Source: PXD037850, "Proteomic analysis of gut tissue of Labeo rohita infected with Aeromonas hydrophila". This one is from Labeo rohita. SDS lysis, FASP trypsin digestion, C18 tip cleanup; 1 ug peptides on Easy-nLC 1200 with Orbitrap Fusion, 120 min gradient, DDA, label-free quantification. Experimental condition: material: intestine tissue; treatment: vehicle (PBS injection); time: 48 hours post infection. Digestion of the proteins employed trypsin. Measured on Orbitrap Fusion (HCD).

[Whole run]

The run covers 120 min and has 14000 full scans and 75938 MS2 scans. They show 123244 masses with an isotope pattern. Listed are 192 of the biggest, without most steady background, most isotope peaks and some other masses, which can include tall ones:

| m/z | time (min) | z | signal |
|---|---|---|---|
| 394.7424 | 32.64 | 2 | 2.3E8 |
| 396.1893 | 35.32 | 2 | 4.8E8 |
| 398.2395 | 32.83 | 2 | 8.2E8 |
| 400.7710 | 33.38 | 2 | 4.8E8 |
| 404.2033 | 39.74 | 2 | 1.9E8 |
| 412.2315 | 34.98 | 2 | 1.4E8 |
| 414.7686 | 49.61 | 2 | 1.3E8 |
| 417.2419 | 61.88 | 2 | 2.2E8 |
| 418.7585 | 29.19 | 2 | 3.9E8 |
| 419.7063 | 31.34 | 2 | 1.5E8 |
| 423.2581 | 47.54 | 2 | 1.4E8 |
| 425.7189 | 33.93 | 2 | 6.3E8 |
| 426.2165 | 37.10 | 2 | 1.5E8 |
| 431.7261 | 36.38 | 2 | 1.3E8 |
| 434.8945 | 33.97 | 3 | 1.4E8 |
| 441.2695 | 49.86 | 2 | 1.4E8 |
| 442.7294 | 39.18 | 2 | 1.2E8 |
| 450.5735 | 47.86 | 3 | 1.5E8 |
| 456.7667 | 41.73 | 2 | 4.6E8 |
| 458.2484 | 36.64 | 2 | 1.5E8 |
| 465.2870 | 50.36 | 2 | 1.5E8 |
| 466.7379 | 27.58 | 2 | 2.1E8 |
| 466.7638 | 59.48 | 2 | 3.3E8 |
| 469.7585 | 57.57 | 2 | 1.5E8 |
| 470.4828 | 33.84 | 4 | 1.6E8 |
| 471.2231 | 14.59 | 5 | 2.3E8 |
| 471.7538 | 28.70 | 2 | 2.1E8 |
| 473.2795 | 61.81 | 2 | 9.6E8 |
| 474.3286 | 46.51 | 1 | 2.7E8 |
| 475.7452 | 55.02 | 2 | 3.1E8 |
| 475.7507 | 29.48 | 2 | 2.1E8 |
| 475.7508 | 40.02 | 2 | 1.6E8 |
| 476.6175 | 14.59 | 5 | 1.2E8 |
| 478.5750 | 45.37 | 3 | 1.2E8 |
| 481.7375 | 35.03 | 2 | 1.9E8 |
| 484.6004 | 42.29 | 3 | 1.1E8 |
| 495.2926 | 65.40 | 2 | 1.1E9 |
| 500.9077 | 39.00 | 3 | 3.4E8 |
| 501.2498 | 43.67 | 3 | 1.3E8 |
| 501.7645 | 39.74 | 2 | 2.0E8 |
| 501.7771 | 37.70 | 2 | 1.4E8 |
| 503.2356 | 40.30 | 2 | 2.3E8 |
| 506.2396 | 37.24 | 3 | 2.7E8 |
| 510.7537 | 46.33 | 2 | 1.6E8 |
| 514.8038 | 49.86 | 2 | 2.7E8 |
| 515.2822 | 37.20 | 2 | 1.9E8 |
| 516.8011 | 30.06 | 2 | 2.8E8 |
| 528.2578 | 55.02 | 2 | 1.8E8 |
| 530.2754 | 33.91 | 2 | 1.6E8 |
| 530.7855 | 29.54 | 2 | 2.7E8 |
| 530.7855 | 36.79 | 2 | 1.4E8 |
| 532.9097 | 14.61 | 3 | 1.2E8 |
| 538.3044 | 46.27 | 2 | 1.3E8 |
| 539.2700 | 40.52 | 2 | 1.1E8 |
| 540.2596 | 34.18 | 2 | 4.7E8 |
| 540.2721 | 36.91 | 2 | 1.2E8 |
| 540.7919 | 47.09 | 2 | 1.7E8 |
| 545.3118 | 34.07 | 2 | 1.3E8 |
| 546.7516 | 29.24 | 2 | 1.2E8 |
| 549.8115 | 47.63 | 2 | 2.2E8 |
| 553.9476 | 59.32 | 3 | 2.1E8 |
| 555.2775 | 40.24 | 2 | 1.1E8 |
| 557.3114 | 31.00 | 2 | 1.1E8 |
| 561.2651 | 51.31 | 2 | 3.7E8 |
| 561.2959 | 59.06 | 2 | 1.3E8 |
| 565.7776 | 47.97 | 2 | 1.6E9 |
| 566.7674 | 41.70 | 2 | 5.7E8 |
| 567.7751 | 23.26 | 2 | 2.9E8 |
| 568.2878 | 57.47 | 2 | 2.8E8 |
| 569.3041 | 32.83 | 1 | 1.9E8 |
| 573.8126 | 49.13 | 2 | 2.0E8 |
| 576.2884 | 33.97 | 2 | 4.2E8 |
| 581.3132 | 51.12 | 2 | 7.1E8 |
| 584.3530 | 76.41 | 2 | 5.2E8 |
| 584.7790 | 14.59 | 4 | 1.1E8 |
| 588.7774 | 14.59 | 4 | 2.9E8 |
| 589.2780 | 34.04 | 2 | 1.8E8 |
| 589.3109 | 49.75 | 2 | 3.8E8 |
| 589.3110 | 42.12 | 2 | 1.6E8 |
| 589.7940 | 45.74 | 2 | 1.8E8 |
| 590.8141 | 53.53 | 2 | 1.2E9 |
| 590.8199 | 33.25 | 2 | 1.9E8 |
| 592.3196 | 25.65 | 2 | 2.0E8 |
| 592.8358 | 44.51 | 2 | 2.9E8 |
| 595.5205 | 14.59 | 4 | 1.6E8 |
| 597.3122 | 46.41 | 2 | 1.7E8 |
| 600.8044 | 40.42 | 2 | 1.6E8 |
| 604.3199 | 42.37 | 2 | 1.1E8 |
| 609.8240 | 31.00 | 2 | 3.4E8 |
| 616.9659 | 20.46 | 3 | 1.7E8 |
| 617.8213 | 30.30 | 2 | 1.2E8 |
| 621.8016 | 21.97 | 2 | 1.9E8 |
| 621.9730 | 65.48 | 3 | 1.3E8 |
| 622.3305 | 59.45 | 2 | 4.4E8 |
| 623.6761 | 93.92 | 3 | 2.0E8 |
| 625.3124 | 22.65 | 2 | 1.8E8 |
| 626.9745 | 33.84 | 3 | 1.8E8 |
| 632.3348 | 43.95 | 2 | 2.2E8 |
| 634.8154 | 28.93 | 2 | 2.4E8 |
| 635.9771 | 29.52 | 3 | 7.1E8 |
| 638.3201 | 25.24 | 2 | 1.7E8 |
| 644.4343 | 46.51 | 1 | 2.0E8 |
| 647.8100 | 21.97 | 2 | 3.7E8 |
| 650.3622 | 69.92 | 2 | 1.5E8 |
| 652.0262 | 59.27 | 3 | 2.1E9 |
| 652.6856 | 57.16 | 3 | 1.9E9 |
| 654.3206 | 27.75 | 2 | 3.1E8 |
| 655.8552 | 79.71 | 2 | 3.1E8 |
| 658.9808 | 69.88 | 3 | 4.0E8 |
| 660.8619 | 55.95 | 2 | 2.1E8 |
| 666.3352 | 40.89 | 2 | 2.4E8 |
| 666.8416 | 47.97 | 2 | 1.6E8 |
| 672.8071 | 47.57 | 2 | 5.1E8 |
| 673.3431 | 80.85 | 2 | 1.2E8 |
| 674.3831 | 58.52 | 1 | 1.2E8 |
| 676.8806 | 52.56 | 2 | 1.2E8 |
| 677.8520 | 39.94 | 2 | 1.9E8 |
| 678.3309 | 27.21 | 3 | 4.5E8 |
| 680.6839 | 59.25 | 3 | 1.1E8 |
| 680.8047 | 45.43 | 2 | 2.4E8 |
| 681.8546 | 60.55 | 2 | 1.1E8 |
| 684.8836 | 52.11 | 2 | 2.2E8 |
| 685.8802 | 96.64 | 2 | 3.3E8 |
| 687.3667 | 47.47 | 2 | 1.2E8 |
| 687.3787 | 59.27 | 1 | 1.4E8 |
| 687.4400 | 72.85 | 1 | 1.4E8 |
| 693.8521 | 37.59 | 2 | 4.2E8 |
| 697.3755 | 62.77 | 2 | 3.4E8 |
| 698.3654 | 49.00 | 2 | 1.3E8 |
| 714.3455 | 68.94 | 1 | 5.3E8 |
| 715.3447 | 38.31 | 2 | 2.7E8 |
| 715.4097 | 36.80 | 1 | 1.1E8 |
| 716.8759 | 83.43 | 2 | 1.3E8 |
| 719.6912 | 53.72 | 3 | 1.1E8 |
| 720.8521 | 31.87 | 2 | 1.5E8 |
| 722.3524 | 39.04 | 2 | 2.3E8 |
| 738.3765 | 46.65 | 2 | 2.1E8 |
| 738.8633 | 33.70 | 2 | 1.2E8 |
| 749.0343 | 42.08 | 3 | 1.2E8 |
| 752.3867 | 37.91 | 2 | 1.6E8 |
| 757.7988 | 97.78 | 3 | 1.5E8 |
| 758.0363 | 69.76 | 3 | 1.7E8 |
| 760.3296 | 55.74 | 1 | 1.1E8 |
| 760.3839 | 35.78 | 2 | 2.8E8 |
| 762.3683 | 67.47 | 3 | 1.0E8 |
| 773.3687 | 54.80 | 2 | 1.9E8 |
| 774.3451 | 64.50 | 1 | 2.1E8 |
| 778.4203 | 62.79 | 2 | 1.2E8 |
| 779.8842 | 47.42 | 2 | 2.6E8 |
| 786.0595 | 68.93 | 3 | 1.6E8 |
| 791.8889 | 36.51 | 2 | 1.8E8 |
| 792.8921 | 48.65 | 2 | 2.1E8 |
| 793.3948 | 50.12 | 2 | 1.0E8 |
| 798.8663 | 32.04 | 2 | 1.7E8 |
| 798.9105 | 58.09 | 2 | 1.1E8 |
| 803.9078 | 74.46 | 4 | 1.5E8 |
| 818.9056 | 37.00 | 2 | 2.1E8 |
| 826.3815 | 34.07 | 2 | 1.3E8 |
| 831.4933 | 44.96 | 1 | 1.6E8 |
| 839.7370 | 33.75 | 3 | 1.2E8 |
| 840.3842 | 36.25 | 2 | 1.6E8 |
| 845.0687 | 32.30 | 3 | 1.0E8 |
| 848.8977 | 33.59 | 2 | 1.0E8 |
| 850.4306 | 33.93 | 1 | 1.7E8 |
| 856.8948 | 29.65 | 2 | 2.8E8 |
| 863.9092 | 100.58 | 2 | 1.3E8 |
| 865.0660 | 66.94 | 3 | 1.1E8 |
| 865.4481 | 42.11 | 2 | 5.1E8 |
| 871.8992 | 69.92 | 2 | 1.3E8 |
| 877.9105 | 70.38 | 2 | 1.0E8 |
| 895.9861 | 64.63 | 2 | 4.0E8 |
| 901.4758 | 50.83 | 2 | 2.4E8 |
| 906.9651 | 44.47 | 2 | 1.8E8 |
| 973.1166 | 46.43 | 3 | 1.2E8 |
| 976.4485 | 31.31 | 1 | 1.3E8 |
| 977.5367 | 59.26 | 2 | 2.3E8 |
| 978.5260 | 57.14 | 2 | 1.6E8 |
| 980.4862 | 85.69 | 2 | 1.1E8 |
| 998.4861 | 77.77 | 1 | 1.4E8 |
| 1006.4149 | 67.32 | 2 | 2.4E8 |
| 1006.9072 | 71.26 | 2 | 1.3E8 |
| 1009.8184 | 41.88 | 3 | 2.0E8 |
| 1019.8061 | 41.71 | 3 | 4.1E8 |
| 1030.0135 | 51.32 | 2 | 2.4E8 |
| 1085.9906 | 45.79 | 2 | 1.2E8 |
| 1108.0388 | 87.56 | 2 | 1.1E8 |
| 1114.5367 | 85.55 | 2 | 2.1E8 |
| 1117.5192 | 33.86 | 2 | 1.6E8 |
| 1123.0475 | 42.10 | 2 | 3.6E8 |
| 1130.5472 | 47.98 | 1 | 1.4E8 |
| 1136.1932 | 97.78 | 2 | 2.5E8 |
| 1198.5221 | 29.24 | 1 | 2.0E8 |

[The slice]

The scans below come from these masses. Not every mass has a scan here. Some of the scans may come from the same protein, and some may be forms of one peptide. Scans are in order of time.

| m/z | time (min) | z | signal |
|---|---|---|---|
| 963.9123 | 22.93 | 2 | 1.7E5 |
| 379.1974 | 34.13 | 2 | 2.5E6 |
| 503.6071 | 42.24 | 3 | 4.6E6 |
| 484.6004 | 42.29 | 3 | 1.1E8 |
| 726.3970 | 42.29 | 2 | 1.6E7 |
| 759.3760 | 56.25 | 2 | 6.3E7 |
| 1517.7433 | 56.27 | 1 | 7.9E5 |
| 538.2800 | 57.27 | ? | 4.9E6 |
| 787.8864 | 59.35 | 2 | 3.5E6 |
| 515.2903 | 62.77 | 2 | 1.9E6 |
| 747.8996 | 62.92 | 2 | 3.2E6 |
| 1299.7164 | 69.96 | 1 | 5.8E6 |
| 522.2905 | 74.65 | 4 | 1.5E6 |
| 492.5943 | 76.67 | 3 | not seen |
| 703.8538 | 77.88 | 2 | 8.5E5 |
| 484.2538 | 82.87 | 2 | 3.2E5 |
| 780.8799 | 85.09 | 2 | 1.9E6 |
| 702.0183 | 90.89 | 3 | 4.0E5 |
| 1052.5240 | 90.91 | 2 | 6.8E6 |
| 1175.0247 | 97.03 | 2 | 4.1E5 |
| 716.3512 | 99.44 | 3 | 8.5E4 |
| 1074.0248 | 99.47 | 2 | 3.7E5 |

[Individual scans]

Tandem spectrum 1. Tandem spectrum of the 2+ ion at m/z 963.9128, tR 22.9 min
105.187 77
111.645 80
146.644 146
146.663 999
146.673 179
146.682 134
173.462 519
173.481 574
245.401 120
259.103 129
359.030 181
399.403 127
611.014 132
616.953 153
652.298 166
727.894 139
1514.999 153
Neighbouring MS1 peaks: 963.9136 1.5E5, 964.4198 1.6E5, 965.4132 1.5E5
Identified fragments: b5 (652.298)
Candidate sequences: {"MYNSREDFMTNNNYK": 0.50}
From: Olfactomedin-4-like protein (ROHU_023797, A0A498MQ26), if the peptide is right

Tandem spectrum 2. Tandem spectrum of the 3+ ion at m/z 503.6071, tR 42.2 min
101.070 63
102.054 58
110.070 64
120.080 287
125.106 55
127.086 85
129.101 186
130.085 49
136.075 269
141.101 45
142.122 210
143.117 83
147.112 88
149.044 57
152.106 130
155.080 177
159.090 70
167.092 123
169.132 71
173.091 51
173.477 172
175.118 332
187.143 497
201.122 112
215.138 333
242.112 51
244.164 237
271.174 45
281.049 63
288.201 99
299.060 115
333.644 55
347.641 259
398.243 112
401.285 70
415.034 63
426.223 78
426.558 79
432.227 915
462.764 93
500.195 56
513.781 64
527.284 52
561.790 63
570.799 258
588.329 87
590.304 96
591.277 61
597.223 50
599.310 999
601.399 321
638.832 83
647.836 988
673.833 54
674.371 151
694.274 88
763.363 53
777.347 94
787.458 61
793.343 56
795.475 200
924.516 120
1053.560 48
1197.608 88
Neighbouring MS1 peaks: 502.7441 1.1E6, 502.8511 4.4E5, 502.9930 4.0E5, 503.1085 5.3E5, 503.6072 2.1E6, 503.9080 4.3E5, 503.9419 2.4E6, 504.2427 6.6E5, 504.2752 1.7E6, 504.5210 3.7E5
Identified fragments: immonium E (102.054) | immonium H (110.070) | internal-PG-28 (127.086) | internal-PG (155.080) | y1 (175.118) | a2 (187.143) | internal-VT (201.122) | b2 (215.138) | internal-PGS (242.112) | y2-17 (271.174) | y2 (288.201) | y6^2 (398.243) | y3 (401.285) | y11^3 (432.227) | y7^2 (462.764) | internal-PGSEE (500.195) | y8^2 (527.284) | y9-18^2 (561.790) | y9^2 (570.799) | y10-18^2 (590.304) | y10^2 (599.310) | y5 (601.399) | y11-18^2 (638.832) | y11^2 (647.836) | internal-PGSEEH[Carbamidomethyl] (694.274) | y6 (795.475) | y7 (924.516) | y8 (1053.560) | y10 (1197.608)
Candidate sequences: {"LTPGSEEH[Carbamidomethyl]VTIIR": 0.90}
From: Type-1 angiotensin II receptor (ROHU_029782, A0A498LWH2)

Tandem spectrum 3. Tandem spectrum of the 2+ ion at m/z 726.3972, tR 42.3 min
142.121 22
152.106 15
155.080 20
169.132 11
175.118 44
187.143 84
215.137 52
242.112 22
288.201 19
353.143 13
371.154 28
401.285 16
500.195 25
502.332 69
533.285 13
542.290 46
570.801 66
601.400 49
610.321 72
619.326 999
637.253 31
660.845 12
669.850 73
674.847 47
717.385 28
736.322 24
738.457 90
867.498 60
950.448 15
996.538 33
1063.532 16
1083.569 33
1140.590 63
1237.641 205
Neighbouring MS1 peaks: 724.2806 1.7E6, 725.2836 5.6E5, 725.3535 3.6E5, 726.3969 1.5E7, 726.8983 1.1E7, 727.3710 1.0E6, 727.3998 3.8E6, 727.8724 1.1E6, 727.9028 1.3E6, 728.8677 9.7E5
Against scan 2, the neutral mass is about 57.02 Da lighter. Recurring here: that scan's b2, y1, y2, y3 and y5. Shifted by that mass, divided by the ion's charge: scan 2's y6 to 738.457, y7 to 867.498, y8 to 996.538, y9^2 to 542.290, y10 to 1140.590.
Identified fragments: internal-PG (155.080) | y1 (175.118) | a2 (187.143) | b2 (215.137) | internal-PGS (242.112) | y2 (288.201) | internal-PGSE (371.154) | y3 (401.285) | internal-PGSEE (500.195) | y4 (502.332) | y9-18^2 (533.285) | y9^2 (542.290) | y10^2 (570.801) | y5 (601.400) | y11-18^2 (610.321) | y11^2 (619.326) | internal-PGSEEH (637.253) | y12-18^2 (660.845) | y12^2 (669.850) | parent-18^2 (717.385) | y6 (738.457) | y7 (867.498) | b9 (950.448) | y8 (996.538) | y9 (1083.569) | y10 (1140.590) | y11 (1237.641)
Candidate sequences: {"LTPGSEEHVTIIR": 0.99}
From: Type-1 angiotensin II receptor (ROHU_029782, A0A498LWH2)

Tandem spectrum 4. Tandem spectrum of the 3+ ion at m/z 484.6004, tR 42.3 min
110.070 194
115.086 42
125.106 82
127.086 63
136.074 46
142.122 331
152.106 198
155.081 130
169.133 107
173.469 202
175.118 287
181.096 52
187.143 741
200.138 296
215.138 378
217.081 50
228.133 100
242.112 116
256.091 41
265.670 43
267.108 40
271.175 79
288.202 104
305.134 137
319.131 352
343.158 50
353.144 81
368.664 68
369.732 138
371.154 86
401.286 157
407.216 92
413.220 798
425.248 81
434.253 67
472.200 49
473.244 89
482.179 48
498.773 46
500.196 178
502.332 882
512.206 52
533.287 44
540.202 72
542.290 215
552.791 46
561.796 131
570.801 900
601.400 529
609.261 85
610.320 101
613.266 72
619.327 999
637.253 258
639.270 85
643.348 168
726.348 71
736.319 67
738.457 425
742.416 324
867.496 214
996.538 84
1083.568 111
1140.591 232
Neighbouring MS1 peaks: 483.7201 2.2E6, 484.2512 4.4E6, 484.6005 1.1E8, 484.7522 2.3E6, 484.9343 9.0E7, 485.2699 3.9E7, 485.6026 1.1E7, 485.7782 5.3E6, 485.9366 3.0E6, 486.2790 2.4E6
Same neutral mass as scan 3, at another charge and at about the same time. The peaks in common include that scan's y6, y7, y8, y9, y9^2, y10, y10^2 and y11^2.
Identified fragments: immonium H (110.070) | internal-PG-28 (127.086) | internal-PG (155.081) | y1 (175.118) | a2 (187.143) | b2 (215.138) | internal-SE (217.081) | internal-PGS (242.112) | internal-EH (267.108) | y2-17 (271.175) | y2 (288.202) | internal-TPGS (343.158) | y6^2 (369.732) | internal-PGSE (371.154) | y3 (401.286) | y11^3 (413.220) | y7-18^2 (425.248) | y7^2 (434.253) | y8^2 (498.773) | internal-PGSEE (500.196) | y4 (502.332) | y9-18^2 (533.287) | y9^2 (542.290) | y10-18^2 (561.796) | y10^2 (570.801) | y5 (601.400) | y11-18^2 (610.320) | y11^2 (619.327) | internal-PGSEEH (637.253) | y6 (738.457) | y7 (867.496) | y8 (996.538) | y9 (1083.568) | y10 (1140.591)
Candidate sequences: {"LTPGSEEHVTIIR": 0.99}
From: Type-1 angiotensin II receptor (ROHU_029782, A0A498LWH2)

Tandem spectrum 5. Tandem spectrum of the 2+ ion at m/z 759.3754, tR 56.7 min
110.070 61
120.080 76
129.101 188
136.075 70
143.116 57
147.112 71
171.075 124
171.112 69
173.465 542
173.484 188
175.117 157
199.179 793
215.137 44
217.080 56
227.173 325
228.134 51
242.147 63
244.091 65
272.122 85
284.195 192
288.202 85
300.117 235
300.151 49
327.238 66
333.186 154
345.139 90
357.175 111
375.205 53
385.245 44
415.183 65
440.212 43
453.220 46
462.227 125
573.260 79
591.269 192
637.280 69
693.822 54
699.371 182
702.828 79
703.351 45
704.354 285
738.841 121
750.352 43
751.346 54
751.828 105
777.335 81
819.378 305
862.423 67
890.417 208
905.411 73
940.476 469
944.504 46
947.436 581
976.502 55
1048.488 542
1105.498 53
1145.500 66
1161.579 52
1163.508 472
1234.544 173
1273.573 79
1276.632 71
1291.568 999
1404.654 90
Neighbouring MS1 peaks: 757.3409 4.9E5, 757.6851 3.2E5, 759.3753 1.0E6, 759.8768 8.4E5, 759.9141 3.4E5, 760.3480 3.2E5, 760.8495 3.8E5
Identified fragments: internal-LG-28 (143.116) | internal-LG (171.112) | y1 (175.117) | a2 (199.179) | internal-DT (217.080) | b2 (227.173) | internal-LGA (242.147) | internal-GAD (244.091) | b3 (284.195) | internal-ADL (300.151) | y3 (333.186) | internal-GADT (345.139) | internal-LGAD (357.175) | y4 (462.227) | y5-18 (573.260) | y5 (591.269) | y13-18^2 (637.280) | y14-18^2 (693.822) | y14^2 (702.828) | y6 (704.354) | y7 (819.378) | y8 (890.417) | y9 (947.436) | y10 (1048.488) | y11-18 (1145.500) | y11 (1163.508) | y12 (1234.544) | y13 (1291.568) | y14 (1404.654)
Candidate sequences: {"ILGADTGADLEETGR": 0.99}
From: ATP synthase subunit alpha (ROHU_004846, A0A498NGM2)

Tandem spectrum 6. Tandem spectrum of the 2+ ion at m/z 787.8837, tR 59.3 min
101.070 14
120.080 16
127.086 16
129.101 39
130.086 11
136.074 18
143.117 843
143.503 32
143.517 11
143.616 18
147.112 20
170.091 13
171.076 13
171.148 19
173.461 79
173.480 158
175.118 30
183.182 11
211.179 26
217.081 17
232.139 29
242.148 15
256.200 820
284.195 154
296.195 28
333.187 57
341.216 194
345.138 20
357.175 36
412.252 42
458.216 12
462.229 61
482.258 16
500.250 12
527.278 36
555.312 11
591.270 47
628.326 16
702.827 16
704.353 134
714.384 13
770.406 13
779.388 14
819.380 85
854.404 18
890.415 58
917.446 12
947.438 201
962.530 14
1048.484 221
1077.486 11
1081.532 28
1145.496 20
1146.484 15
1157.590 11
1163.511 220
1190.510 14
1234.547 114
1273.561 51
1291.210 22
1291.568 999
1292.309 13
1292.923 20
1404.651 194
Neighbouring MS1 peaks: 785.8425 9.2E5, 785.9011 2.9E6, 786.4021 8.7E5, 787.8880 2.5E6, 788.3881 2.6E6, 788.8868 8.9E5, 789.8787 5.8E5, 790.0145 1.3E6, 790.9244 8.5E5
Against scan 5, this peptide measures about 57.02 Da heavier. The peaks in common include scan 5's y8, y9, y10, y11, y12, y13, y14 and y14^2. Shifted by that mass: that scan's b2 to 284.195, b3 to 341.216.
Identified fragments: a1 (143.117) | y1 (175.118) | internal-DT (217.081) | y2 (232.139) | internal-LGA (242.148) | a2 (256.200) | b2 (284.195) | y3 (333.187) | b3 (341.216) | internal-GADT (345.138) | internal-LGAD (357.175) | b4 (412.252) | y4 (462.229) | b5 (527.278) | y5 (591.270) | b6 (628.326) | y14^2 (702.827) | y6 (704.353) | y7 (819.380) | y8 (890.415) | y9 (947.438) | y10 (1048.484) | y11-18 (1145.496) | y11-17 (1146.484) | y11 (1163.511) | y12 (1234.547) | y13-18 (1273.561) | y13 (1291.568) | y14 (1404.651)
Candidate sequences: {"[Carbamidomethyl]-ILGADTGADLEETGR": 0.80}
From: ATP synthase subunit alpha (ROHU_004846, A0A498NGM2), if the peptide is right

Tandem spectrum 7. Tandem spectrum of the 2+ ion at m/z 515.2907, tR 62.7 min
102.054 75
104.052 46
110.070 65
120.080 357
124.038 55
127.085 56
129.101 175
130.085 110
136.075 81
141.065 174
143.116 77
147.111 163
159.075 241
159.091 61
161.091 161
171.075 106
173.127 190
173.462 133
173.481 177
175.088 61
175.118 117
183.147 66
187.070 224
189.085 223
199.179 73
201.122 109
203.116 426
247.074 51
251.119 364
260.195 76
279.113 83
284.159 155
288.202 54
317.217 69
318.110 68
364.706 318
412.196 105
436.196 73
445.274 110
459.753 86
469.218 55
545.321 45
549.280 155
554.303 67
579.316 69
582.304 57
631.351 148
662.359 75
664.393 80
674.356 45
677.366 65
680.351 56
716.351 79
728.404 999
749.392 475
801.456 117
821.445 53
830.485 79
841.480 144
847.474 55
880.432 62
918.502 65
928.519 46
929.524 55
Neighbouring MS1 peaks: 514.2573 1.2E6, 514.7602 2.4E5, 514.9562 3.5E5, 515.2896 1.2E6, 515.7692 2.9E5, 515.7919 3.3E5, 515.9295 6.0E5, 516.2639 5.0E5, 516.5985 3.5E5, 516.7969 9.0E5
Identified fragments: y1-18 (129.101) | y1-17 (130.085) | y1 (147.111) | immonium W (159.091) | a2 (161.091) | b2-18 (171.075) | b2 (189.085) | y2 (260.195) | b3-18 (284.159) | y3 (317.217) | y6^2 (364.706) | internal-PWQ (412.196) | y4 (445.274) | internal-PWQG (469.218) | internal-PWQGL (582.304) | y5 (631.351) | y6 (728.404) | y7 (841.480) | y8 (928.519)
Candidate sequences: {"TSLPWQGLK": 0.99}
From: non-specific serine/threonine protein kinase (H4Q32_020952, A0ABQ8M1X6)

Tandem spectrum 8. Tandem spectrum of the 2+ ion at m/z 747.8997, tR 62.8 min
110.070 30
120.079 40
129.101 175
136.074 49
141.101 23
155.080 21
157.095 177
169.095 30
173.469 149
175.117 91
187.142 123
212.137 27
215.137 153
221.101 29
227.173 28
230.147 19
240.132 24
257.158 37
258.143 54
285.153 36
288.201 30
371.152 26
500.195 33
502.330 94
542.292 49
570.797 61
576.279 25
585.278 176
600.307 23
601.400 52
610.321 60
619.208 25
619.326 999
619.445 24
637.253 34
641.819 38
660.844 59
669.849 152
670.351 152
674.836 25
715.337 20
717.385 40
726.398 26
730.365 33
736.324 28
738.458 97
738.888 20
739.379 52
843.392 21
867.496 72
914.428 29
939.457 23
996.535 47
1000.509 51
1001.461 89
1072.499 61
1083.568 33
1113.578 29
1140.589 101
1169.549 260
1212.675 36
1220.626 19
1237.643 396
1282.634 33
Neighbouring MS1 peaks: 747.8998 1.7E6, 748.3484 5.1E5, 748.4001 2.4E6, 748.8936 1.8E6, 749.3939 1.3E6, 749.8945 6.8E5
Compared with scan 2, the neutral mass is about 14.01 Da lighter. Shared peaks include that scan's y1, y2 and y5.
Identified fragments: immonium H (110.070) | a1 (129.101) | internal-PG (155.080) | b1 (157.095) | y1 (175.117) | internal-TI-28 (187.142) | internal-TI (215.137) | internal-II (227.173) | a2 (230.147) | b2-18 (240.132) | b2 (258.143) | y2 (288.201) | internal-PGSE (371.152) | internal-PGSEE (500.195) | y4 (502.330) | y9^2 (542.292) | y10^2 (570.797) | y5 (601.400) | y11-18^2 (610.321) | y11^2 (619.326) | internal-PGSEEH (637.253) | b12^2 (660.844) | y12^2 (669.849) | y12^2 M+1 (670.351) | y6 (738.458) | parent-18^2 (738.888) | parent-17^2 (739.379) | y7 (867.496) | y8 (996.535) | y9 (1083.568) | y10 (1140.589) | y11-17 (1220.626) | y11 (1237.643)
Candidate sequences: {"[Carbamyl]-LTPGSEEHVTIIR": 0.85}
From: Type-1 angiotensin II receptor (ROHU_029782, A0A498LWH2)

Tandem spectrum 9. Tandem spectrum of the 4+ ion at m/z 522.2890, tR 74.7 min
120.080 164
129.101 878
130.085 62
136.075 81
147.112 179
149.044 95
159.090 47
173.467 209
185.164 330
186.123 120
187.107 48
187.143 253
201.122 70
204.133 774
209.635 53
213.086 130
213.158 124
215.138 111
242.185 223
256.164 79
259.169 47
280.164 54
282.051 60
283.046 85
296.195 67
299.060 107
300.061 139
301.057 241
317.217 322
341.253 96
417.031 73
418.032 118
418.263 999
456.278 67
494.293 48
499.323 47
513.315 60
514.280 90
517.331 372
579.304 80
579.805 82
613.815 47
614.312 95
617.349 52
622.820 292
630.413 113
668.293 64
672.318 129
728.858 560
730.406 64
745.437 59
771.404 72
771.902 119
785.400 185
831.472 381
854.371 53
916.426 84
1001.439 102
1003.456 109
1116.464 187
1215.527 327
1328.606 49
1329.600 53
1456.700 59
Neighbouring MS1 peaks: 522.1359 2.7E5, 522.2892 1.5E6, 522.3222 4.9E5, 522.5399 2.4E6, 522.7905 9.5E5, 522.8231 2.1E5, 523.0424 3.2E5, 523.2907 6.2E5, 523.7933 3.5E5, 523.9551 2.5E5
Identified fragments: immonium F (120.080) | y1-18 (129.101) | y1-17 (130.085) | y1 (147.112) | immonium W (159.090) | internal-LV-28 (185.164) | y2-18 (186.123) | y2-17 (187.107) | internal-TI-28 (187.143) | y4-17^2 (201.122) | y2 (204.133) | y4^2 (209.635) | internal-PD (213.086) | internal-LV (213.158) | internal-TI (215.138) | b2 (242.185) | y5^2 (259.169) | y3 (317.217) | b3 (341.253) | y4 (418.263) | b4 (456.278) | y5-18 (499.323) | y5 (517.331) | b9^2 (579.304) | b9^2 M+1 (579.805) | b10-18^2 (613.815) | b10-17^2 (614.312) | b10^2 (622.820) | y6 (630.413) | b12^2 (728.858) | y7 (745.437) | b13^2 (785.400) | b12 (1456.700)
Candidate sequences: {"IKVDFWRPDSPDLVTIGK": 0.99}
From: Type-1 angiotensin II receptor (ROHU_029782, A0A498LWH2)

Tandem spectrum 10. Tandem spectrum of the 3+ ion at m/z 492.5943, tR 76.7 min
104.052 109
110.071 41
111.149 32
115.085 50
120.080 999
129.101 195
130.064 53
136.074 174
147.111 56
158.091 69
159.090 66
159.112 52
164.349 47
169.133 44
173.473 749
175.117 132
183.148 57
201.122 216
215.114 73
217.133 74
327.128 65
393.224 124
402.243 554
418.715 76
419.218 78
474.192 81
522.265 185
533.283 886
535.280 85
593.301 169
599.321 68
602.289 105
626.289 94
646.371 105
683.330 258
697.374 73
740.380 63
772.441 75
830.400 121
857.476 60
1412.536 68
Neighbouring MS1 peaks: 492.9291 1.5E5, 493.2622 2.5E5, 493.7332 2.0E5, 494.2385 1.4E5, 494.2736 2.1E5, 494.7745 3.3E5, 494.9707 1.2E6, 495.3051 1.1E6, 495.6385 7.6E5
Identified fragments: immonium M (104.052) | immonium F (120.080) | y1-17 (158.091) | y1 (175.117) | a2 (201.122) | y2-17 (215.114) | internal-PDN (327.128) | y4 (402.243) | internal-PDNF (474.192) | y5 (533.283) | y6 (646.371) | b6 (683.330) | b7 (830.400)
Candidate sequences: {"DIKPDNFLMGIGR": 0.90}
From: non-specific serine/threonine protein kinase (H4Q32_020952, A0ABQ8M1X6)

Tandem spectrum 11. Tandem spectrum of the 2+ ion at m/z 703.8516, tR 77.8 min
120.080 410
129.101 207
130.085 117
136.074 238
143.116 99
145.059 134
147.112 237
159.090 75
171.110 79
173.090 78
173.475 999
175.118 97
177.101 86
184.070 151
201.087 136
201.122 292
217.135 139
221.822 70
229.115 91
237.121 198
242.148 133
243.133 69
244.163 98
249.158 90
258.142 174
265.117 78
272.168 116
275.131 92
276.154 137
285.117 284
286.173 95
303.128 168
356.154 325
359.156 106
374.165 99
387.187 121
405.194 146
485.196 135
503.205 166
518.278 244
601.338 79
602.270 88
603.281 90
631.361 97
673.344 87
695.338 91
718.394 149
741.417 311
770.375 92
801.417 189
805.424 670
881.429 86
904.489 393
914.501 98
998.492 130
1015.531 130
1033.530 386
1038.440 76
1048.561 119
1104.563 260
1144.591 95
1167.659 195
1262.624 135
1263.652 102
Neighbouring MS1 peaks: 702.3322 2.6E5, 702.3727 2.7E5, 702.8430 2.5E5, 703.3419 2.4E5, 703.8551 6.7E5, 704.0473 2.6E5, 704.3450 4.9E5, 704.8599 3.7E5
Identified fragments: y1-18 (129.101) | y1-17 (130.085) | b1 (145.059) | y1 (147.112) | internal-TA (173.090) | b2-18 (184.070) | internal-AE (201.087) | internal-SI (201.122) | internal-EV (229.115) | internal-LE (243.133) | y2-18 (258.142) | a3 (275.131) | y2 (276.154) | b3-18 (285.117) | b3 (303.128) | b4-18 (356.154) | internal-GTAE (359.156) | b4 (374.165) | y3-18 (387.187) | y3 (405.194) | b5-18 (485.196) | b5 (503.205) | y4 (518.278) | b6 (602.270) | y5 (631.361) | parent-17^2 (695.338) | y6 (718.394) | y7 (805.424) | y8 (904.489) | y9-18 (1015.531) | y9 (1033.530) | y10 (1104.563) | y12 (1262.624)
Candidate sequences: {"[Carbamyl]-TGTAEVSSILEEK": 0.90}
From: ATP synthase subunit alpha (ROHU_004846, A0A498NGM2)

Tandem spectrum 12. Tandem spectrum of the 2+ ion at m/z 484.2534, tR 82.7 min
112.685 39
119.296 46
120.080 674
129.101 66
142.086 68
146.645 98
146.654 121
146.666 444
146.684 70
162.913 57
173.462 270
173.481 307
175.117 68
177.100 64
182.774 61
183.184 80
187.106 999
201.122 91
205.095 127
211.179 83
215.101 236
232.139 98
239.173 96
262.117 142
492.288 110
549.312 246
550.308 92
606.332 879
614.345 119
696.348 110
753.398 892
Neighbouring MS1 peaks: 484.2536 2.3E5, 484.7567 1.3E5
Identified fragments: immonium F (120.080) | y1 (175.117) | internal-FG-28 (177.100) | a2 (187.106) | internal-FG (205.095) | b2 (215.101) | y2 (232.139) | internal-FGG (262.117) | y4 (492.288) | y5 (549.312) | y6 (606.332) | y7 (753.398)
Candidate sequences: {"DVFGGFLGR": 0.99}
From: Filamin-C (H4Q32_021795, A0ABQ8MRM0)

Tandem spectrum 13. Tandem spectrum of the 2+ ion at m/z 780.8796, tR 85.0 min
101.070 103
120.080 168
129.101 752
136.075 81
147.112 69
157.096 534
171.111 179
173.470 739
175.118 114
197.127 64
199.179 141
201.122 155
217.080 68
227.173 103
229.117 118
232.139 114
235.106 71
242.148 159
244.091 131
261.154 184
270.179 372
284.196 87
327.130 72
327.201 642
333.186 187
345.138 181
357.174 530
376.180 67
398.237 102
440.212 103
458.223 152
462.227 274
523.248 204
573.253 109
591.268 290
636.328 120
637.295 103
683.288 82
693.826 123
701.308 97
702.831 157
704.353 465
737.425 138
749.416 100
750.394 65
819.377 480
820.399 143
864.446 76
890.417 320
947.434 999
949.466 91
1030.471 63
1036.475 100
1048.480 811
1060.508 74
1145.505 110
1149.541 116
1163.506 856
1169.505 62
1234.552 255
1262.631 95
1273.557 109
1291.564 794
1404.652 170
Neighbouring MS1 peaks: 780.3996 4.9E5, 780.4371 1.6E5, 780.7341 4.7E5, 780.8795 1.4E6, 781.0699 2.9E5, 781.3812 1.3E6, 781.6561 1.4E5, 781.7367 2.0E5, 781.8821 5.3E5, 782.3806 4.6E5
Compared with scan 5, this peptide measures about 43.01 Da heavier. Recurring here: scan 5's y8, y9, y10, y11, y12, y13, y14 and y14^2. Moved by the same mass: that scan's b2 to 270.179, b3 to 327.201.
Identified fragments: a1 (129.101) | b1 (157.096) | internal-LG (171.111) | y1 (175.118) | internal-DL-28 (201.122) | internal-DT (217.080) | internal-DL (229.117) | y2 (232.139) | internal-LGA (242.148) | internal-GAD (244.091) | b2 (270.179) | b3 (327.201) | y3 (333.186) | internal-GADT (345.138) | internal-LGAD (357.174) | b4 (398.237) | y4 (462.227) | y5-18 (573.253) | y5 (591.268) | y14-18^2 (693.826) | y14^2 (702.831) | y6 (704.353) | y7 (819.377) | y8 (890.417) | y9 (947.434) | y10-18 (1030.471) | y10 (1048.480) | y11-18 (1145.505) | y11 (1163.506) | y12 (1234.552) | y13-18 (1273.557) | y13 (1291.564) | y14 (1404.652)
Candidate sequences: {"[Carbamyl]-ILGADTGADLEETGR": 0.85}
From: ATP synthase subunit alpha (ROHU_004846, A0A498NGM2)

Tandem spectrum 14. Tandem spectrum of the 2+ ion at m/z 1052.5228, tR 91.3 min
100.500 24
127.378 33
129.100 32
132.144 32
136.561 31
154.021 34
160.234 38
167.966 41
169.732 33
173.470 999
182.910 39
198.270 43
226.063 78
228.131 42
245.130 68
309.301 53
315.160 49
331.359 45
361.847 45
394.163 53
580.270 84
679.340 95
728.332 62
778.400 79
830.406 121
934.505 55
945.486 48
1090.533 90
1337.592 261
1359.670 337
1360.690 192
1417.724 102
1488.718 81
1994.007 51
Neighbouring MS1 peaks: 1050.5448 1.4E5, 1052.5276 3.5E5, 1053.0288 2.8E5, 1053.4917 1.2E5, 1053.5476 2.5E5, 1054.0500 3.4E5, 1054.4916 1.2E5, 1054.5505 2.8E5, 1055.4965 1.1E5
Identified fragments: y1-18 (129.100) | y5 (580.270) | y6 (679.340) | b7-17 (728.332) | y7 (778.400) | y9 (934.505) | y13 (1359.670) | y14 (1488.718)
Candidate sequences: {"GMSLNLEPDNVGVVVFGNDK": 0.90}
From: ATP synthase subunit alpha (ROHU_004846, A0A498NGM2)

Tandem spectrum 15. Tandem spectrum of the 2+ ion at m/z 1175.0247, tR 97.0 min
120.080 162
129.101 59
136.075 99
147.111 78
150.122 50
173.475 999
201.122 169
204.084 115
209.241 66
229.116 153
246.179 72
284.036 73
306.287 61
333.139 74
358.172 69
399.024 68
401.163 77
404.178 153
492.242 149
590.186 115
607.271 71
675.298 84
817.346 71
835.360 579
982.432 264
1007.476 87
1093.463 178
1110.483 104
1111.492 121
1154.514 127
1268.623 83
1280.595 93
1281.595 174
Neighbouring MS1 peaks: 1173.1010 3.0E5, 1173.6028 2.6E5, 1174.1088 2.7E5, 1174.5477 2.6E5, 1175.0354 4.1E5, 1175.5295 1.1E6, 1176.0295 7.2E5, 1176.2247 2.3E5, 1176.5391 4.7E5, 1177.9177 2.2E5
Identified fragments: immonium F (120.080) | y1-18 (129.101) | y1 (147.111) | a2 (201.122) | b2 (229.116) | y2 (246.179) | b3-18 (358.172) | y4 (492.242) | internal-PMDMD (590.186) | y5 (607.271) | b6-18 (675.298) | y7-18 (817.346) | y7 (835.360) | y8 (982.432) | y9-17 (1093.463) | y9 (1110.483) | y9 M+1 (1111.492) | y11 (1280.595)
Candidate sequences: {"EVFTDTDNFGIQFPMDMDVK": 0.90}
From: Phospholipid scramblase 2 (H4Q32_001664, A0ABQ8MJI9)

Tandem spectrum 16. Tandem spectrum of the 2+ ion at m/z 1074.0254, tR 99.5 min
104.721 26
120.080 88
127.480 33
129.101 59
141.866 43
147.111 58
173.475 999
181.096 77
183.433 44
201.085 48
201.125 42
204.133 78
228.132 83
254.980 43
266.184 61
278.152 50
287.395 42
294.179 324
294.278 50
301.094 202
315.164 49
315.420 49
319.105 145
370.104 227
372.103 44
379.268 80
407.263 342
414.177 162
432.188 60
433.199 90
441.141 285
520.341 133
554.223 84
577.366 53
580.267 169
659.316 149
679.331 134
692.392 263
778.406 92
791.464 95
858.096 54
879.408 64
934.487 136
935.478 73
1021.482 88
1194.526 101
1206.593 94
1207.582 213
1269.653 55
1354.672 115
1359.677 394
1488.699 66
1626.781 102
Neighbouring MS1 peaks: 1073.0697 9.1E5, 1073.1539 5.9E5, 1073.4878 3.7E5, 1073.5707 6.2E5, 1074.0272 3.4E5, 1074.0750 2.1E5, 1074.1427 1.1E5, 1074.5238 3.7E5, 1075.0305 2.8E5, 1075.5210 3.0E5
Relative to scan 14, this peptide measures about 43.01 Da heavier. Recurring here: that scan's y5, y6, y7, y9, y13 and y14.
Identified fragments: immonium F (120.080) | y1-18 (129.101) | y1 (147.111) | b3-18 (301.094) | internal-SLN (315.164) | b3 (319.105) | b4-18 (414.177) | b4 (432.188) | y4 (433.199) | y5 (580.267) | b6 (659.316) | y6 (679.331) | y7 (778.406) | y9 (934.487) | y13 (1359.677) | y14 (1488.699)
Candidate sequences: {"[Carbamyl]-GMSLNLEPDNVGVVVFGNDK": 0.85}
From: ATP synthase subunit alpha (ROHU_004846, A0A498NGM2)

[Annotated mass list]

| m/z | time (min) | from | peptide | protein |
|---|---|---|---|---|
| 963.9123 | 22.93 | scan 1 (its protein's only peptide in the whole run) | MYNSREDFMTNNNYK (uncertain) | Olfactomedin-4-like protein (A0A498MQ26), if the peptide is right (rests on one peptide) |
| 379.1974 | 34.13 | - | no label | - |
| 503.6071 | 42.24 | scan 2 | LTPGSEEH[Carbamidomethyl]VTIIR | Type-1 angiotensin II receptor (A0A498LWH2) |
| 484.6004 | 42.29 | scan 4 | LTPGSEEHVTIIR | Type-1 angiotensin II receptor (A0A498LWH2) |
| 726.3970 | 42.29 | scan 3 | LTPGSEEHVTIIR | Type-1 angiotensin II receptor (A0A498LWH2) |
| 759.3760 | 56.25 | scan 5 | ILGADTGADLEETGR | ATP synthase subunit alpha (A0A498NGM2) |
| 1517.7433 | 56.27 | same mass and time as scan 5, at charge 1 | ILGADTGADLEETGR | ATP synthase subunit alpha (A0A498NGM2) |
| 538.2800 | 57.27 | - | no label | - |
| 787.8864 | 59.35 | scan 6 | [Carbamidomethyl]-ILGADTGADLEETGR (uncertain) | ATP synthase subunit alpha (A0A498NGM2), if the peptide is right |
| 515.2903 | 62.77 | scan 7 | TSLPWQGLK | non-specific serine/threonine protein kinase (A0ABQ8M1X6) |
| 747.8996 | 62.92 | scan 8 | [Carbamyl]-LTPGSEEHVTIIR | Type-1 angiotensin II receptor (A0A498LWH2) |
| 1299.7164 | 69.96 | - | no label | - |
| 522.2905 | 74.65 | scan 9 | IKVDFWRPDSPDLVTIGK | Type-1 angiotensin II receptor (A0A498LWH2) |
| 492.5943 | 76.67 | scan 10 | DIKPDNFLMGIGR | non-specific serine/threonine protein kinase (A0ABQ8M1X6) |
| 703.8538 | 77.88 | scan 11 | [Carbamyl]-TGTAEVSSILEEK | ATP synthase subunit alpha (A0A498NGM2) |
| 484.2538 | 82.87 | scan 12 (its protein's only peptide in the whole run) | DVFGGFLGR | Filamin-C (A0ABQ8MRM0) (rests on one peptide) |
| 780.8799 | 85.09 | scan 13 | [Carbamyl]-ILGADTGADLEETGR | ATP synthase subunit alpha (A0A498NGM2) |
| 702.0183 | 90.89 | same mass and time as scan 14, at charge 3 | GMSLNLEPDNVGVVVFGNDK | ATP synthase subunit alpha (A0A498NGM2) |
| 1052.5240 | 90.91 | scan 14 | GMSLNLEPDNVGVVVFGNDK | ATP synthase subunit alpha (A0A498NGM2) |
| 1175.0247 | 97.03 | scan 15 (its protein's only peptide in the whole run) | EVFTDTDNFGIQFPMDMDVK | Phospholipid scramblase 2 (A0ABQ8MJI9) (rests on one peptide) |
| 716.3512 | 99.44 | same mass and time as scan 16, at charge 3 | [Carbamyl]-GMSLNLEPDNVGVVVFGNDK | ATP synthase subunit alpha (A0A498NGM2) |
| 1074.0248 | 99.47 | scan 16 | [Carbamyl]-GMSLNLEPDNVGVVVFGNDK | ATP synthase subunit alpha (A0A498NGM2) |

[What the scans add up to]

- Scans 2, 3, 4, 8 and 9: 2 peptides of Type-1 angiotensin II receptor (ROHU_029782, A0A498LWH2). These scans cover residues 312-324 and 330-347 of its 699 residues.
- Scans 5, 11, 13, 14 and 16: 3 peptides of ATP synthase subunit alpha (ROHU_004846, A0A498NGM2). These scans cover residues 46-73 and 104-123 of its 552 residues. Scan 6 may belong here too.
- Scans 7 and 10: 2 peptides of non-specific serine/threonine protein kinase (H4Q32_020952, A0ABQ8M1X6). These scans cover residues 162-174 and 271-279 of its 416 residues.